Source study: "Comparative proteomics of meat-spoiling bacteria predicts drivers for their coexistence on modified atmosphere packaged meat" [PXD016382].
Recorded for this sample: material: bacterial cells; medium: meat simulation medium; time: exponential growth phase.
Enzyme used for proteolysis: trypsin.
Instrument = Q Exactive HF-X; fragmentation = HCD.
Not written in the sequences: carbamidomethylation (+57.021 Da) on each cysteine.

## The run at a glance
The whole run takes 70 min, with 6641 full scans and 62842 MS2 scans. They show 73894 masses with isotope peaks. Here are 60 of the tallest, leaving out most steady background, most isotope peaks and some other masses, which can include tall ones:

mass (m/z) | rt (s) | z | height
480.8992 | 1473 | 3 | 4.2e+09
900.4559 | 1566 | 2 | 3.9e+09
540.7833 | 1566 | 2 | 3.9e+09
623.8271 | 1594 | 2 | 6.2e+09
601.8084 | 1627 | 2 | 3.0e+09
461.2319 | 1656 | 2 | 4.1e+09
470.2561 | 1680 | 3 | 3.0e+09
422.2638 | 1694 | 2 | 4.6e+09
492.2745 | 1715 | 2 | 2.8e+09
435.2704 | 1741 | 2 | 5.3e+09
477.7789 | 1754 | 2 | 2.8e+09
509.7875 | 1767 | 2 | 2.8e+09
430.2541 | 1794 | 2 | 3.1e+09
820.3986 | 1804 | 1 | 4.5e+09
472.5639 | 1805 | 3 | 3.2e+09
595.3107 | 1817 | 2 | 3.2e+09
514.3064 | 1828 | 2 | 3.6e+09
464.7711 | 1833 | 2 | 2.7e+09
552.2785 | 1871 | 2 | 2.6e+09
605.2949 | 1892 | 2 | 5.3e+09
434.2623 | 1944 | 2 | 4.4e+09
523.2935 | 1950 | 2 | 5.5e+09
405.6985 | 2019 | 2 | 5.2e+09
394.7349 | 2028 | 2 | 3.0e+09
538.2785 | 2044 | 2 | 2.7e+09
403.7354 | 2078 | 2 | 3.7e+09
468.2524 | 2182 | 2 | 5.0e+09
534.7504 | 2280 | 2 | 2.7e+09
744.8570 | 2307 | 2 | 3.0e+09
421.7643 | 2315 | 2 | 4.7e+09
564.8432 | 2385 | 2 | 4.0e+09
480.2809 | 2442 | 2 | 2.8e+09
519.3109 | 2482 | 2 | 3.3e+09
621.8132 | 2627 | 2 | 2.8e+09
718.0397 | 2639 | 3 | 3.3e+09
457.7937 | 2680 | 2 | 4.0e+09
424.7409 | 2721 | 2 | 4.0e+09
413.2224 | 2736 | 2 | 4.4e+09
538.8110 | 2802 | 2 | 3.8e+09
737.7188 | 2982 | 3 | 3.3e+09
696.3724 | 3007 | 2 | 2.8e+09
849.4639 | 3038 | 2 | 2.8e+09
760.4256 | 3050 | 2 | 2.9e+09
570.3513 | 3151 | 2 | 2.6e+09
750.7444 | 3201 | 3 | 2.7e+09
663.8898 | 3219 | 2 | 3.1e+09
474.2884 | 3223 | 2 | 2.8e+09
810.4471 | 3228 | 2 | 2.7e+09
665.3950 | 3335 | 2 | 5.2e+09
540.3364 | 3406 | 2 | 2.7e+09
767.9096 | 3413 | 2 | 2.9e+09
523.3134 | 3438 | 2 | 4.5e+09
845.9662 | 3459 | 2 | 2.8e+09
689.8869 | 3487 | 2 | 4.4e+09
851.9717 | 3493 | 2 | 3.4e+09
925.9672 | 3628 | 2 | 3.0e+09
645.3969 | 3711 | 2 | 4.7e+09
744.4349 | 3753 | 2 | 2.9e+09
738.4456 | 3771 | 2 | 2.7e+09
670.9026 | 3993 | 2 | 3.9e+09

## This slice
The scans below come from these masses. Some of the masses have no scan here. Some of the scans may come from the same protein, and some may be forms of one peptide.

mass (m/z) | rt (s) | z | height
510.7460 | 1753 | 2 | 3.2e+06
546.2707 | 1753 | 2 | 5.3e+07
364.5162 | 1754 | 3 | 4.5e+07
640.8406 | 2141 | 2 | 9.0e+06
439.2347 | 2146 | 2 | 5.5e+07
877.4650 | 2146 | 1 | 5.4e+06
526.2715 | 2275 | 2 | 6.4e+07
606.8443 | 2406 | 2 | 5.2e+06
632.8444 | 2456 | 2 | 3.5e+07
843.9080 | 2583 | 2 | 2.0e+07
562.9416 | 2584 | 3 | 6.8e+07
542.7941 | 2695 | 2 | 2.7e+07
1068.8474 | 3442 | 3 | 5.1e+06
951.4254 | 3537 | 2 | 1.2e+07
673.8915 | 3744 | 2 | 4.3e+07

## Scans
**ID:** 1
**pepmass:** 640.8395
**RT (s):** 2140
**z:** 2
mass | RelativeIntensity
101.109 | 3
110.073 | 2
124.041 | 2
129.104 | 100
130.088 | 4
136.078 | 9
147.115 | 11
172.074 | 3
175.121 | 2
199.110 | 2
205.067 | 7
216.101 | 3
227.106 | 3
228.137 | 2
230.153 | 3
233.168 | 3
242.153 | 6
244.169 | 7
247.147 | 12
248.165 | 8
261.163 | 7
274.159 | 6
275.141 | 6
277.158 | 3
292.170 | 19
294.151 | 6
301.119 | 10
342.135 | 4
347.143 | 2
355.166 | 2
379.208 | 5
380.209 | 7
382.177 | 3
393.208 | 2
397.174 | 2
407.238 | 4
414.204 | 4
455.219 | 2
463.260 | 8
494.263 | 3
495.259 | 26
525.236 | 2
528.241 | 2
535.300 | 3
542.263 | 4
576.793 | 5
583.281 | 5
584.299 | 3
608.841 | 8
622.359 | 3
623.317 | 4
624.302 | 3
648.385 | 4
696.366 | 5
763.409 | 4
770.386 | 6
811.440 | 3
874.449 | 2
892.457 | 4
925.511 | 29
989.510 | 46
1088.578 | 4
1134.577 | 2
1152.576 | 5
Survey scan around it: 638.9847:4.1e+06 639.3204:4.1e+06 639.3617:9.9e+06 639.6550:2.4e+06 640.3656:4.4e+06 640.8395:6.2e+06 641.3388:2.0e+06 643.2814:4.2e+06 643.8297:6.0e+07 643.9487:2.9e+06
Best candidate: KYPEDIQLM[Oxidation]K (firm, 99%)
Source protein: Glycoside hydrolase family 1 protein (RAK27_00820, A0AAW9JNN0)
Annotated peaks: 129.104 is y1-H2O, 989.510 is y8, 925.511 is y8-CH4SO, 495.259 is y8++, 292.170 is b2, 147.115 is y1, 136.078 is immonium Y, 463.260 is y8-CH4SO++, 608.841 is p-CH4SO++, 274.159 is b2-H2O, 294.151 is y2, 275.141 is b2-NH3, 696.366 is internal-PEDIQL, 1152.576 is y9, 576.793 is y9++, 583.281 is internal-PEDIQ, 763.409 is y6, 407.238 is y3, 648.385 is y5, 130.088 is y1-NH3, 1088.578 is y9-CH4SO, 892.457 is y7, 342.135 is internal-PED, 101.109 is a1, 230.153 is y2-CH4SO, 494.263 is b8++, 535.300 is y4, 874.449 is y7-H2O, 455.219 is internal-PEDI

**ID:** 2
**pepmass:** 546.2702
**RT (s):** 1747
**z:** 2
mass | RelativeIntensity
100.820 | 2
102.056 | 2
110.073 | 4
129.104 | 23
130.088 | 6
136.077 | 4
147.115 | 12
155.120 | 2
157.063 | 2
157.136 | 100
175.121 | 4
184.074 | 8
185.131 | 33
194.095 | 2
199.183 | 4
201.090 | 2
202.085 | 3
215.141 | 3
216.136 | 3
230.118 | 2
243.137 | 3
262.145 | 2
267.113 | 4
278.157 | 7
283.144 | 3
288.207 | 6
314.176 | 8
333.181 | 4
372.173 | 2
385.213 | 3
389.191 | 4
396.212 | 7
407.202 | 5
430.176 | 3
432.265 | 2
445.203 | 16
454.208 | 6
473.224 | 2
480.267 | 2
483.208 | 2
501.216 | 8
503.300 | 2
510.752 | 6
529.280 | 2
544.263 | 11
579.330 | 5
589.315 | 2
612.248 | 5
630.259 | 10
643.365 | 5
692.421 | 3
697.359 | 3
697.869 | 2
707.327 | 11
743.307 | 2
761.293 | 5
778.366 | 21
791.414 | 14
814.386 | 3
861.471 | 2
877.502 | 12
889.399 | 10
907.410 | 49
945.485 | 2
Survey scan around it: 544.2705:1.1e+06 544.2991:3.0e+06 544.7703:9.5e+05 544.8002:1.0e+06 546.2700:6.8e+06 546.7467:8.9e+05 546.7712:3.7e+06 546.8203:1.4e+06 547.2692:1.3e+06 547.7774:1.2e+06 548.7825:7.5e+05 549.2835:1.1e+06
Best candidate: AIEAYHEMK (firm, 99%)
Source protein: Glycoside hydrolase family 1 protein (RAK27_00820, A0AAW9JNN0)
Annotated peaks: 157.136 is a2, 907.410 is y7, 185.131 is b2, 129.104 is y1-H2O, 778.366 is y6, 445.203 is y7-H2O++, 147.115 is y1, 544.263 is y4, 707.327 is y5, 889.399 is y7-H2O, 501.216 is internal-EAYH, 314.176 is b3, 278.157 is y2, 454.208 is y7++, 130.088 is y1-NH3, 510.752 is y8++, 407.202 is y3, 110.073 is immonium H, 267.113 is internal-HE, 389.191 is y3-H2O, 136.077 is immonium Y, 814.386 is b7, 243.137 is internal-IE, 430.176 is internal-YHE, 215.141 is internal-IE-CO, 385.213 is b4, 102.056 is immonium E, 372.173 is internal-AYH, 201.090 is internal-EA

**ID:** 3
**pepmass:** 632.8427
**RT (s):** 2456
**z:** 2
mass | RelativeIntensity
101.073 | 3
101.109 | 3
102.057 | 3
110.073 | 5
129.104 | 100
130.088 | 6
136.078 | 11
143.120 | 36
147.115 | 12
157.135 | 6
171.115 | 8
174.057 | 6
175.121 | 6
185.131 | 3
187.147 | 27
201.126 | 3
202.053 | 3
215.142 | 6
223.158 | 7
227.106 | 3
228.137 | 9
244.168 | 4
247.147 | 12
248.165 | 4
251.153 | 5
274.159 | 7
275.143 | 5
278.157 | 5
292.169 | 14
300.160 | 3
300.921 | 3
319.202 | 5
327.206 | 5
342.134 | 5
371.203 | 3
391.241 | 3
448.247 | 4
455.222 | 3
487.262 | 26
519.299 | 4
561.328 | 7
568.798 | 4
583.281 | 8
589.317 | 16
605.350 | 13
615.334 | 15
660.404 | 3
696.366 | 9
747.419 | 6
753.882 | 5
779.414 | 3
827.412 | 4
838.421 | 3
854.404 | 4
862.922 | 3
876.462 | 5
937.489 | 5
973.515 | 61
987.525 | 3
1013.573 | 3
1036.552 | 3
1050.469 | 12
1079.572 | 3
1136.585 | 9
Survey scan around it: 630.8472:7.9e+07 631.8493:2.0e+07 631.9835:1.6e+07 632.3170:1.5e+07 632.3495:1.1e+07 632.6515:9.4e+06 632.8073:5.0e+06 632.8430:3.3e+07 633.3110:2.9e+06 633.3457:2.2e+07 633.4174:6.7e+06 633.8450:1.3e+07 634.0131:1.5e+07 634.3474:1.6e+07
Relative to scan 1, the neutral mass is about 15.99 Da lighter. Shared peaks include that scan's b2 and y1. Shifted by that mass: scan 1's y2 to 278.157, y3 to 391.241, y4 to 519.299, y6 to 747.419, y7 to 876.462.
Best candidate: KYPEDIQLMK (firm, 99%)
Source protein: Glycoside hydrolase family 1 protein (RAK27_00820, A0AAW9JNN0)
Annotated peaks: 129.104 is y1-H2O, 973.515 is y8, 487.262 is y8++, 292.169 is b2, 147.115 is y1, 136.078 is immonium Y, 1136.585 is y9, 696.366 is internal-PEDIQL, 583.281 is internal-PEDIQ, 274.159 is b2-H2O, 747.419 is y6, 130.088 is y1-NH3, 342.134 is internal-PED, 275.143 is b2-NH3, 876.462 is y7, 278.157 is y2, 519.299 is y4, 568.798 is y9++, 101.073 is immonium Q, 101.109 is a1, 102.057 is immonium E, 455.222 is internal-PEDI, 987.525 is b8, 391.241 is y3

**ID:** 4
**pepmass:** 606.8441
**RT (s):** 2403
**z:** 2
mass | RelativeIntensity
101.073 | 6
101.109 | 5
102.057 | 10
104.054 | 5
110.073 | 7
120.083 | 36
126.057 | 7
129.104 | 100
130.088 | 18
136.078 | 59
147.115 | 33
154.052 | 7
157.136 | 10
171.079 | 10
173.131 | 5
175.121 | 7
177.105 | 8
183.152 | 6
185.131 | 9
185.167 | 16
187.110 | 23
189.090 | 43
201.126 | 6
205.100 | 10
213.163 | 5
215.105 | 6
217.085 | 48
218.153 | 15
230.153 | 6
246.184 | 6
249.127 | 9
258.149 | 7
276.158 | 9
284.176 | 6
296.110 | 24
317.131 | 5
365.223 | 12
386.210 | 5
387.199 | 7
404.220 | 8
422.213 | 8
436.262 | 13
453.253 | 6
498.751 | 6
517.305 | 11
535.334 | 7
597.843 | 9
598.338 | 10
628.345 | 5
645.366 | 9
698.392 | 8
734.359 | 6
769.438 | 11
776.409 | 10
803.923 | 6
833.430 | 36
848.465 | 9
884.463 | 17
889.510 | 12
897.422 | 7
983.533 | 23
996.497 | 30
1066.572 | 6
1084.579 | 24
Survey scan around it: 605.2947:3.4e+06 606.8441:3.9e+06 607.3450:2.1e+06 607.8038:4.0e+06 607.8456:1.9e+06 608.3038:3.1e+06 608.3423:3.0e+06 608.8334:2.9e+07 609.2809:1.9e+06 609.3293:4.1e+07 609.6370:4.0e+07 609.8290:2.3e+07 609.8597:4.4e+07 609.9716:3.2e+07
Best candidate: KTVDAYVAFAK (firm, 99%)
Source protein: Glycoside hydrolase family 1 protein (RAK27_00820, A0AAW9JNN0)
Annotated peaks: 129.104 is y1-H2O, 136.078 is immonium Y, 120.083 is immonium F, 147.115 is y1, 1084.579 is y10, 983.533 is y9, 130.088 is y1-NH3, 884.463 is y8, 218.153 is y2, 436.262 is y4, 365.223 is y3, 769.438 is y7, 848.465 is b8, 597.843 is p-H2O++, 698.392 is y6, 258.149 is b5++, 535.334 is y5, 201.126 is y2-NH3, 230.153 is b2, 1066.572 is b10, 101.109 is a1

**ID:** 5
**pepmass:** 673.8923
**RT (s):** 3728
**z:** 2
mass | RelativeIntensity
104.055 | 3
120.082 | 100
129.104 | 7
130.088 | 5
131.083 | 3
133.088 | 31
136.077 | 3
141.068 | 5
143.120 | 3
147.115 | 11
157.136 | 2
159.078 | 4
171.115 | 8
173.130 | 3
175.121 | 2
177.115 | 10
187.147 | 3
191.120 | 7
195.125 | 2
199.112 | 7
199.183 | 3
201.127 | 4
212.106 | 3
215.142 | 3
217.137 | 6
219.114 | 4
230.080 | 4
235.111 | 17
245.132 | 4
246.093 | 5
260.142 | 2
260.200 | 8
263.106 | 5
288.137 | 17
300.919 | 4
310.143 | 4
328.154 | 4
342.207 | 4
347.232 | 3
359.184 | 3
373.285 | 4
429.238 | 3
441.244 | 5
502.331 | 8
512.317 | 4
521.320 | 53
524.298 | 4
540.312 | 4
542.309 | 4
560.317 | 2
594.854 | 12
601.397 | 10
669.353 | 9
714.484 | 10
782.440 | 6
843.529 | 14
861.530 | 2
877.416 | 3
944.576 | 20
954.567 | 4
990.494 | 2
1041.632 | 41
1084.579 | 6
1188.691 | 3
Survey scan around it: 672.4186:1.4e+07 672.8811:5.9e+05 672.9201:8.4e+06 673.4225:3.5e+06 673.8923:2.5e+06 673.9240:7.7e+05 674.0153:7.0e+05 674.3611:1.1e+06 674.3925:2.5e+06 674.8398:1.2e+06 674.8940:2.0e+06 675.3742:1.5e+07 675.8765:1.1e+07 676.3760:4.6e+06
Best candidate: GTFPTELVEILK (firm, 99%)
Source protein: Glycoside hydrolase family 1 protein (RAK27_00820, A0AAW9JNN0)
Annotated peaks: 120.082 is immonium F, 521.320 is y9++, 1041.632 is y9, 944.576 is y8, 288.137 is b3-H2O, 843.529 is y7, 594.854 is y10++, 147.115 is y1, 601.397 is y5, 714.484 is y6, 669.353 is internal-PTELVE, 171.115 is internal-PT-CO, 502.331 is y4, 260.200 is y2, 199.112 is internal-PT, 129.104 is y1-H2O, 217.137 is internal-FP-CO, 141.068 is b2-H2O, 130.088 is y1-NH3, 342.207 is internal-ELV, 328.154 is internal-PTE, 540.312 is internal-PTELV, 159.078 is b2, 373.285 is y3, 310.143 is internal-PTE-H2O, 245.132 is internal-FP, 512.317 is y9-H2O++, 1188.691 is y10, 131.083 is a2

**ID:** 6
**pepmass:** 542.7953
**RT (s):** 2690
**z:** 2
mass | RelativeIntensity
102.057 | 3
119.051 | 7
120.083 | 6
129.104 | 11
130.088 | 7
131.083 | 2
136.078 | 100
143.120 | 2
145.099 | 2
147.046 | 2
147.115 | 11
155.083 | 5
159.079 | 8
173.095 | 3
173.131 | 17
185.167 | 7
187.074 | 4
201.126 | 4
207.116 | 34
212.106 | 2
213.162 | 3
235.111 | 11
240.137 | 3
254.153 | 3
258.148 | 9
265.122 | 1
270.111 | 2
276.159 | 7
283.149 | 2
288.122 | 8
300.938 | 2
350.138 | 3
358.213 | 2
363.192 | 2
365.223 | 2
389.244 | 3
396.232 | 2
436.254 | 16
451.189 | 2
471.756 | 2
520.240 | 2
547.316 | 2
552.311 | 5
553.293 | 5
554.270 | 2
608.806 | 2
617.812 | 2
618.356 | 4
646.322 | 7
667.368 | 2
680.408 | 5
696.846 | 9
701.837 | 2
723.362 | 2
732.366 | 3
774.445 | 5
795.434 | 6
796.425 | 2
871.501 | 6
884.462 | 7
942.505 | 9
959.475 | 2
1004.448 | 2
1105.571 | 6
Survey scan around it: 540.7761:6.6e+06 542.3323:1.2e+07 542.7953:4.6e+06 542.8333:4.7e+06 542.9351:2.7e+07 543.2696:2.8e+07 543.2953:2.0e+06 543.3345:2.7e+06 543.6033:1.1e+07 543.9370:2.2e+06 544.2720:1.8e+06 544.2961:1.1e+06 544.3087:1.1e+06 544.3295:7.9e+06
Against scan 4, this peptide measures about 128.10 Da lighter. The peaks in common include scan 4's y1, y3 and y8.
Best candidate: TVDAYVAFAK (good, 90%)
Source protein: Glycoside hydrolase family 1 protein (RAK27_00820, A0AAW9JNN0)
Annotated peaks: 136.078 is immonium Y, 173.131 is a2, 147.115 is y1, 129.104 is y1-H2O, 159.079 is internal-DA-CO, 130.088 is y1-NH3, 884.462 is y8, 120.083 is immonium F, 187.074 is internal-DA, 201.126 is b2, 350.138 is internal-DAY, 365.223 is y3
Looks chimeric with: YATGEYFDKYIEK, charge 3, m/z 542.93; its peaks: 235.111 is b2, 276.159 is y2, 389.244 is y3, 552.311 is y4, 680.408 is y5, 795.434 is y6, 942.505 is y7, 1105.571 is y8

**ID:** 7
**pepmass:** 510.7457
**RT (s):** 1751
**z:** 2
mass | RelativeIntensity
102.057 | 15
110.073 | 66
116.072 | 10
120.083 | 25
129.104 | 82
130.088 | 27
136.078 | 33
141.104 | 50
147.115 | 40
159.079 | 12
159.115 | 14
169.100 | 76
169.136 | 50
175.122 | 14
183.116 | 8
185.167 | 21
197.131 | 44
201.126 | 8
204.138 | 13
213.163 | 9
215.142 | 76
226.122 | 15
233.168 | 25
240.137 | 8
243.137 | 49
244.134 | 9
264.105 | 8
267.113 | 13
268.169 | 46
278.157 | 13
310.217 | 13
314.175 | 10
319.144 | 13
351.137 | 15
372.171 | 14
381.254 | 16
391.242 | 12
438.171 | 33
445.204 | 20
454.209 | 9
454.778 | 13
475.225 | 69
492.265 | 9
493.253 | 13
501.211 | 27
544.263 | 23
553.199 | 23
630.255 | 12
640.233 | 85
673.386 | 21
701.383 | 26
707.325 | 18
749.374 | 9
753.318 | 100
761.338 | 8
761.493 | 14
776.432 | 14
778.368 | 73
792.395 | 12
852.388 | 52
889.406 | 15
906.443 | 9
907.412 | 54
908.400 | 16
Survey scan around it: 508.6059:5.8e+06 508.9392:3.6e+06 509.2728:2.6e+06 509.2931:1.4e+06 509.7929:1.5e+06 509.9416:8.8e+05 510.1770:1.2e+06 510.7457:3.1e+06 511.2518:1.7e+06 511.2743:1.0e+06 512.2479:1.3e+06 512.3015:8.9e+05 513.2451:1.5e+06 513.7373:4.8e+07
Against scan 2, the neutral mass is about 71.05 Da lighter. The two peak together, so the shorter may have broken off the longer in the ion source. The peaks in common include scan 2's y1, y2, y4, y5, y6, y7 and y7++.
Best candidate: IEAYHEMK (good, 90%)
Source protein: Glycoside hydrolase family 1 protein (RAK27_00820, A0AAW9JNN0)
Annotated peaks: 129.104 is y1-H2O, 215.142 is a2, 778.368 is y6, 110.073 is immonium H, 907.412 is y7, 243.137 is b2, 147.115 is y1, 136.078 is immonium Y, 130.088 is y1-NH3, 544.263 is y4, 445.204 is y7-H2O++, 707.325 is y5, 102.057 is immonium E, 889.406 is y7-H2O, 372.171 is internal-AYH, 278.157 is y2, 314.175 is b3, 454.209 is y7++, 761.338 is y6-NH3

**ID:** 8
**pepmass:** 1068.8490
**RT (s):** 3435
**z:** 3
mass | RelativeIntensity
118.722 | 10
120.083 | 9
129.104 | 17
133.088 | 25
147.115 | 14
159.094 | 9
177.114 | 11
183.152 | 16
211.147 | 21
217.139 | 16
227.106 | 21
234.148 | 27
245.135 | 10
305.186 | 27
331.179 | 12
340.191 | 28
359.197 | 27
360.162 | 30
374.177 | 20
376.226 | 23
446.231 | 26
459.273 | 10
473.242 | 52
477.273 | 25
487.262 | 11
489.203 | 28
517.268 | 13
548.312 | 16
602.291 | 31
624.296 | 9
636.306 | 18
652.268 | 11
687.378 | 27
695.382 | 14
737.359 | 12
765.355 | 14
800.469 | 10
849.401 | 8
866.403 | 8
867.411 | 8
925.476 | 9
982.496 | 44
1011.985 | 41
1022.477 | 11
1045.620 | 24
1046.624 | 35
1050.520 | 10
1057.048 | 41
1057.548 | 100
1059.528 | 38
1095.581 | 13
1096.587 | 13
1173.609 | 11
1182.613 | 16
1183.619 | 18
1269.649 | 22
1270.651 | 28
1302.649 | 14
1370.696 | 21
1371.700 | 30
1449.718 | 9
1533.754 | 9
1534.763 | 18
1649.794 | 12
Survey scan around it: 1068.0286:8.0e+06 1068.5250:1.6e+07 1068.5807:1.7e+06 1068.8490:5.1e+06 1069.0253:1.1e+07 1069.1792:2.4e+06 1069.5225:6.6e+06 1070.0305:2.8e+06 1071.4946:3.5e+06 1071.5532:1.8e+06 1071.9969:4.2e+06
Best candidate: VKYEFPENFWWGSAASGPQTEGVYPGDGK isolated at M+1 (tentative, 55%)
Source protein: Glycoside hydrolase family 1 protein (RAK27_00820, A0AAW9JNN0), if the peptide is right
Annotated peaks: 473.242 is y5, 211.147 is b2-NH3, 636.306 is y6, 1534.763 is y16 13C, 129.104 is y1-H2O, 147.115 is y1, 1022.477 is y10, 159.094 is immonium W, 120.083 is immonium F, 1533.754 is y16, 624.296 is y12++

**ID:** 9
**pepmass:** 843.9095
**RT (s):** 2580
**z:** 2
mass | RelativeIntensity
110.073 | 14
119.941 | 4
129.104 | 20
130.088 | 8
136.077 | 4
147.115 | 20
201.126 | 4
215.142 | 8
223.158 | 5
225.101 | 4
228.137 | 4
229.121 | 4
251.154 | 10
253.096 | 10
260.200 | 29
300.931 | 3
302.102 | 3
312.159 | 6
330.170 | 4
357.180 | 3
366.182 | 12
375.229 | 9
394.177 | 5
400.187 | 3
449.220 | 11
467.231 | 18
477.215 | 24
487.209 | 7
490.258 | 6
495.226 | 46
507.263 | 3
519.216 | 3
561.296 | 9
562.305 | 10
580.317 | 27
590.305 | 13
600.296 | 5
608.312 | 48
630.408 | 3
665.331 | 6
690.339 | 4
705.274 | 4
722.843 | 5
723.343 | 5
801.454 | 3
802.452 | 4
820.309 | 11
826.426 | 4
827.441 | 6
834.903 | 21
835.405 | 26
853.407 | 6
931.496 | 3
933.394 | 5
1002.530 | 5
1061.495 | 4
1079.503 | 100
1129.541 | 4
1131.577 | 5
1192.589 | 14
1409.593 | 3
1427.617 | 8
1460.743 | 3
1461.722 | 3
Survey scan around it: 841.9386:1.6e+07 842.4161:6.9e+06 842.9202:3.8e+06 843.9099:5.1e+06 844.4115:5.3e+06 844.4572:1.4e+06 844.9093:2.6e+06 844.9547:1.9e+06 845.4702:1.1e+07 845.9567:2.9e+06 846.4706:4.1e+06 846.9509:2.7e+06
Best candidate: EIDHLPEYEADDLK (firm, 99%)
Source protein: Glycoside hydrolase family 1 protein (RAK27_00820, A0AAW9JNN0)
Annotated peaks: 1079.503 is y9, 608.312 is b5, 495.226 is b4, 260.200 is y2, 580.317 is a5, 835.405 is p-H2O++ 13C, 477.215 is b4-H2O, 834.903 is p-H2O++, 129.104 is y1-H2O, 147.115 is y1, 467.231 is a4, 1192.589 is y10, 110.073 is immonium H, 590.305 is b5-H2O, 366.182 is internal-IDH, 251.154 is internal-HL, 253.096 is internal-DH, 375.229 is y3, 561.296 is y5, 215.142 is a2, 1427.617 is b12, 130.088 is y1-NH3, 665.331 is y11++, 853.407 is y7, 490.258 is y4, 723.343 is y12++ 13C, 223.158 is internal-HL-CO, 722.843 is y12++, 201.126 is internal-ID-CO, 225.101 is internal-DH-CO, 690.339 is y6, 1061.495 is y9-H2O, 330.170 is a3, 229.121 is internal-ID, 136.077 is immonium Y, 1409.593 is b12-H2O, 519.216 is internal-PEYE, 302.102 is internal-ADD
Looks chimeric with: KVSELEAEGDIATGIR, charge 2, m/z 844.46; its peaks: 802.452 is y8, 931.496 is y9, 1002.530 is y10, 1131.577 is y11, 1460.743 is y14

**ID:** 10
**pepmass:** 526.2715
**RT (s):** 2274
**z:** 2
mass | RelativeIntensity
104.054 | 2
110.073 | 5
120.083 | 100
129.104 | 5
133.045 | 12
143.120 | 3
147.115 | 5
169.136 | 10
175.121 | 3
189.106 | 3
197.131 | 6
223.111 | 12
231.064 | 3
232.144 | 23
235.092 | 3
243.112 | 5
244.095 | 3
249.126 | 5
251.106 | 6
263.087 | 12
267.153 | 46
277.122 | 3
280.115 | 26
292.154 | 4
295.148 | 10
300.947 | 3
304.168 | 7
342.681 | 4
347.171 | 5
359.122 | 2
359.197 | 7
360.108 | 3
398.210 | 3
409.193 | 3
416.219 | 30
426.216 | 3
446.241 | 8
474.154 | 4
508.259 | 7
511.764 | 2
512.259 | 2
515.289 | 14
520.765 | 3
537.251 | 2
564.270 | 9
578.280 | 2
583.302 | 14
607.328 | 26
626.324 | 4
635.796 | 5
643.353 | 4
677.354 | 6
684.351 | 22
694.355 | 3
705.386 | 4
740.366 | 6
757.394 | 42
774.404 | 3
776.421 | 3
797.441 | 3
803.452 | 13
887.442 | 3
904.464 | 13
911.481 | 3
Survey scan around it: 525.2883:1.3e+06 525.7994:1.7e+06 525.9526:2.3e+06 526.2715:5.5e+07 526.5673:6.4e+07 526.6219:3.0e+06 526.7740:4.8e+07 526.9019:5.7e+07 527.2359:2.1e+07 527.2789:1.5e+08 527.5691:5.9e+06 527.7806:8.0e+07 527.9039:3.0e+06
Best candidate: FFNQVGPDK (firm, 99%)
Source protein: Glycoside hydrolase family 1 protein (RAK27_00820, A0AAW9JNN0)
Annotated peaks: 120.083 is immonium F, 267.153 is a2, 757.394 is y7, 416.219 is y4, 515.289 is y5, 904.464 is y8, 295.148 is b2, 359.197 is y3, 740.366 is y7-NH3, 147.115 is y1, 243.112 is internal-NQ, 129.104 is y1-H2O, 626.324 is y6-NH3, 643.353 is y6, 398.210 is y4-H2O, 887.442 is y8-NH3, 409.193 is b3, 537.251 is b4
Looks chimeric with: CFDDENITHVDGR, charge 3, m/z 526.57; its peaks: 175.121 is y1, 232.144 is y2, 347.171 is y3, 446.241 is y4, 583.302 is y5, 684.351 is y6, 797.441 is y7, 911.481 is y8

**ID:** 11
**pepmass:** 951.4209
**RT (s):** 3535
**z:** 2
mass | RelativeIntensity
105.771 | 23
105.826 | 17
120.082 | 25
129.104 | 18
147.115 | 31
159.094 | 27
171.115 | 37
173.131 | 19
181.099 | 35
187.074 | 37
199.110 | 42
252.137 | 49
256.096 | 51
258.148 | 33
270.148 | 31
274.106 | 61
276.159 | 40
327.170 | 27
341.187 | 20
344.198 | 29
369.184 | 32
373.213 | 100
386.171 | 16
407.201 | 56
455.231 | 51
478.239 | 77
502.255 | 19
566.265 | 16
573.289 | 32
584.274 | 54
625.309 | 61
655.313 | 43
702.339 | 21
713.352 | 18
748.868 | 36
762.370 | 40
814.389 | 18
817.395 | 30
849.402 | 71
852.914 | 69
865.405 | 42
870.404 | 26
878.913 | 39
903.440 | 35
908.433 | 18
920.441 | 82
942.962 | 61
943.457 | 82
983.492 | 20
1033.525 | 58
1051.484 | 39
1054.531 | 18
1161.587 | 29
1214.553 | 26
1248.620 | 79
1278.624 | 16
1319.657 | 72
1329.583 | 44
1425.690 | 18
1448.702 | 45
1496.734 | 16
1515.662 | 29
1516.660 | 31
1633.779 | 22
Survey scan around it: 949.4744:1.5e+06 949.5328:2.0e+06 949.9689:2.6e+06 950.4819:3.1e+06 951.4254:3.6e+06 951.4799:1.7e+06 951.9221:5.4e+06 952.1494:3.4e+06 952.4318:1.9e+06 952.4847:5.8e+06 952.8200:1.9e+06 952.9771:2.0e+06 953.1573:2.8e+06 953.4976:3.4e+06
Best candidate: GESLWDYWYEAEPEK (good, 90%)
Source protein: Glycoside hydrolase family 1 protein (RAK27_00820, A0AAW9JNN0)
Annotated peaks: 373.213 is y3, 274.106 is b3, 256.096 is b3-H2O, 1329.583 is y10, 865.405 is y7, 276.159 is y2, 1051.484 is y8, 187.074 is b2, 258.148 is y2-H2O, 573.289 is y5, 369.184 is b4-H2O, 147.115 is y1, 1516.660 is y11 13C, 1515.662 is y11, 159.094 is immonium W, 1214.553 is y9, 702.339 is y6, 502.255 is y4, 129.104 is y1-H2O

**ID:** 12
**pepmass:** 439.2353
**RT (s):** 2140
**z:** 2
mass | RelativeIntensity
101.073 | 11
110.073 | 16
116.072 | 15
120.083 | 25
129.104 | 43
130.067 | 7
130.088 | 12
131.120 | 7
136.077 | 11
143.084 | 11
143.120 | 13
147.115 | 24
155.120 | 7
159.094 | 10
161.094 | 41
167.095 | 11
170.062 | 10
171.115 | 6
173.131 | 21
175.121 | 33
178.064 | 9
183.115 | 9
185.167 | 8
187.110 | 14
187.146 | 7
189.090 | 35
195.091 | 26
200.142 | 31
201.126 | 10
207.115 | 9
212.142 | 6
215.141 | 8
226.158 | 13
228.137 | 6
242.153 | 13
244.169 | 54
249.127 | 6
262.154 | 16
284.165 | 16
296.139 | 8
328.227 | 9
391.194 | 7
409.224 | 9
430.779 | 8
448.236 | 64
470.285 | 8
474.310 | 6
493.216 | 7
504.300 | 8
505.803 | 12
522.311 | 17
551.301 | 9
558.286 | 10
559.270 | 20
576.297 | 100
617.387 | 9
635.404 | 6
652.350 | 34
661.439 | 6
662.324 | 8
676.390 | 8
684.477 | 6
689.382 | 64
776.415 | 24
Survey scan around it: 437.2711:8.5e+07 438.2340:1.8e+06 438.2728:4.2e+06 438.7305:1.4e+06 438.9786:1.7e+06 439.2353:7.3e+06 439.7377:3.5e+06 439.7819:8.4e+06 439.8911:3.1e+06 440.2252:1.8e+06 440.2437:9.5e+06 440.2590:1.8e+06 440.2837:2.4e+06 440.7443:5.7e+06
Best candidate: TSIQWSR (firm, 99%)
Source protein: Glycoside hydrolase family 1 protein (RAK27_00820, A0AAW9JNN0)
Annotated peaks: 576.297 is y4, 448.236 is y3, 689.382 is y5, 161.094 is a2, 189.090 is b2, 175.121 is y1, 776.415 is y6, 559.270 is y4-NH3, 284.165 is b3-H2O, 262.154 is y2, 101.073 is immonium Q, 558.286 is y4-H2O, 159.094 is immonium W

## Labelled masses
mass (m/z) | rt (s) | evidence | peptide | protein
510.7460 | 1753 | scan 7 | IEAYHEMK | Glycoside hydrolase family 1 protein (A0AAW9JNN0)
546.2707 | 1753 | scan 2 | AIEAYHEMK | Glycoside hydrolase family 1 protein (A0AAW9JNN0)
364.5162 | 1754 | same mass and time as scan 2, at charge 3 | AIEAYHEMK | Glycoside hydrolase family 1 protein (A0AAW9JNN0)
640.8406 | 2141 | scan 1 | KYPEDIQLM[Oxidation]K | Glycoside hydrolase family 1 protein (A0AAW9JNN0)
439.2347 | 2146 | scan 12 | TSIQWSR | Glycoside hydrolase family 1 protein (A0AAW9JNN0)
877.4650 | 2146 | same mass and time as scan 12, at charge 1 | TSIQWSR | Glycoside hydrolase family 1 protein (A0AAW9JNN0)
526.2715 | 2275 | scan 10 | FFNQVGPDK | Glycoside hydrolase family 1 protein (A0AAW9JNN0)
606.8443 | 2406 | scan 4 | KTVDAYVAFAK | Glycoside hydrolase family 1 protein (A0AAW9JNN0)
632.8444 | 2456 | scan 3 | KYPEDIQLMK | Glycoside hydrolase family 1 protein (A0AAW9JNN0)
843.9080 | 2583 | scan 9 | EIDHLPEYEADDLK | Glycoside hydrolase family 1 protein (A0AAW9JNN0)
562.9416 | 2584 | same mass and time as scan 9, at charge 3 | EIDHLPEYEADDLK | Glycoside hydrolase family 1 protein (A0AAW9JNN0)
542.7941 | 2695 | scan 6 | TVDAYVAFAK | Glycoside hydrolase family 1 protein (A0AAW9JNN0)
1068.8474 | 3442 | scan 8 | VKYEFPENFWWGSAASGPQTEGVYPGDGK isolated at M+1 (uncertain) | Glycoside hydrolase family 1 protein (A0AAW9JNN0), if the peptide is right
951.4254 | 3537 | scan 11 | GESLWDYWYEAEPEK | Glycoside hydrolase family 1 protein (A0AAW9JNN0)
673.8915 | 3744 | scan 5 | GTFPTELVEILK | Glycoside hydrolase family 1 protein (A0AAW9JNN0)

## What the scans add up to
- Scans 1, 2, 3, 4, 5, 6, 7, 9, 10, 11 and 12: 10 peptides of Glycoside hydrolase family 1 protein (RAK27_00820, A0AAW9JNN0). These scans cover residues 31-54, 61-70, 79-85, 139-149, 205-213 and 259-284 of its 465 residues. Scan 8 may belong here too.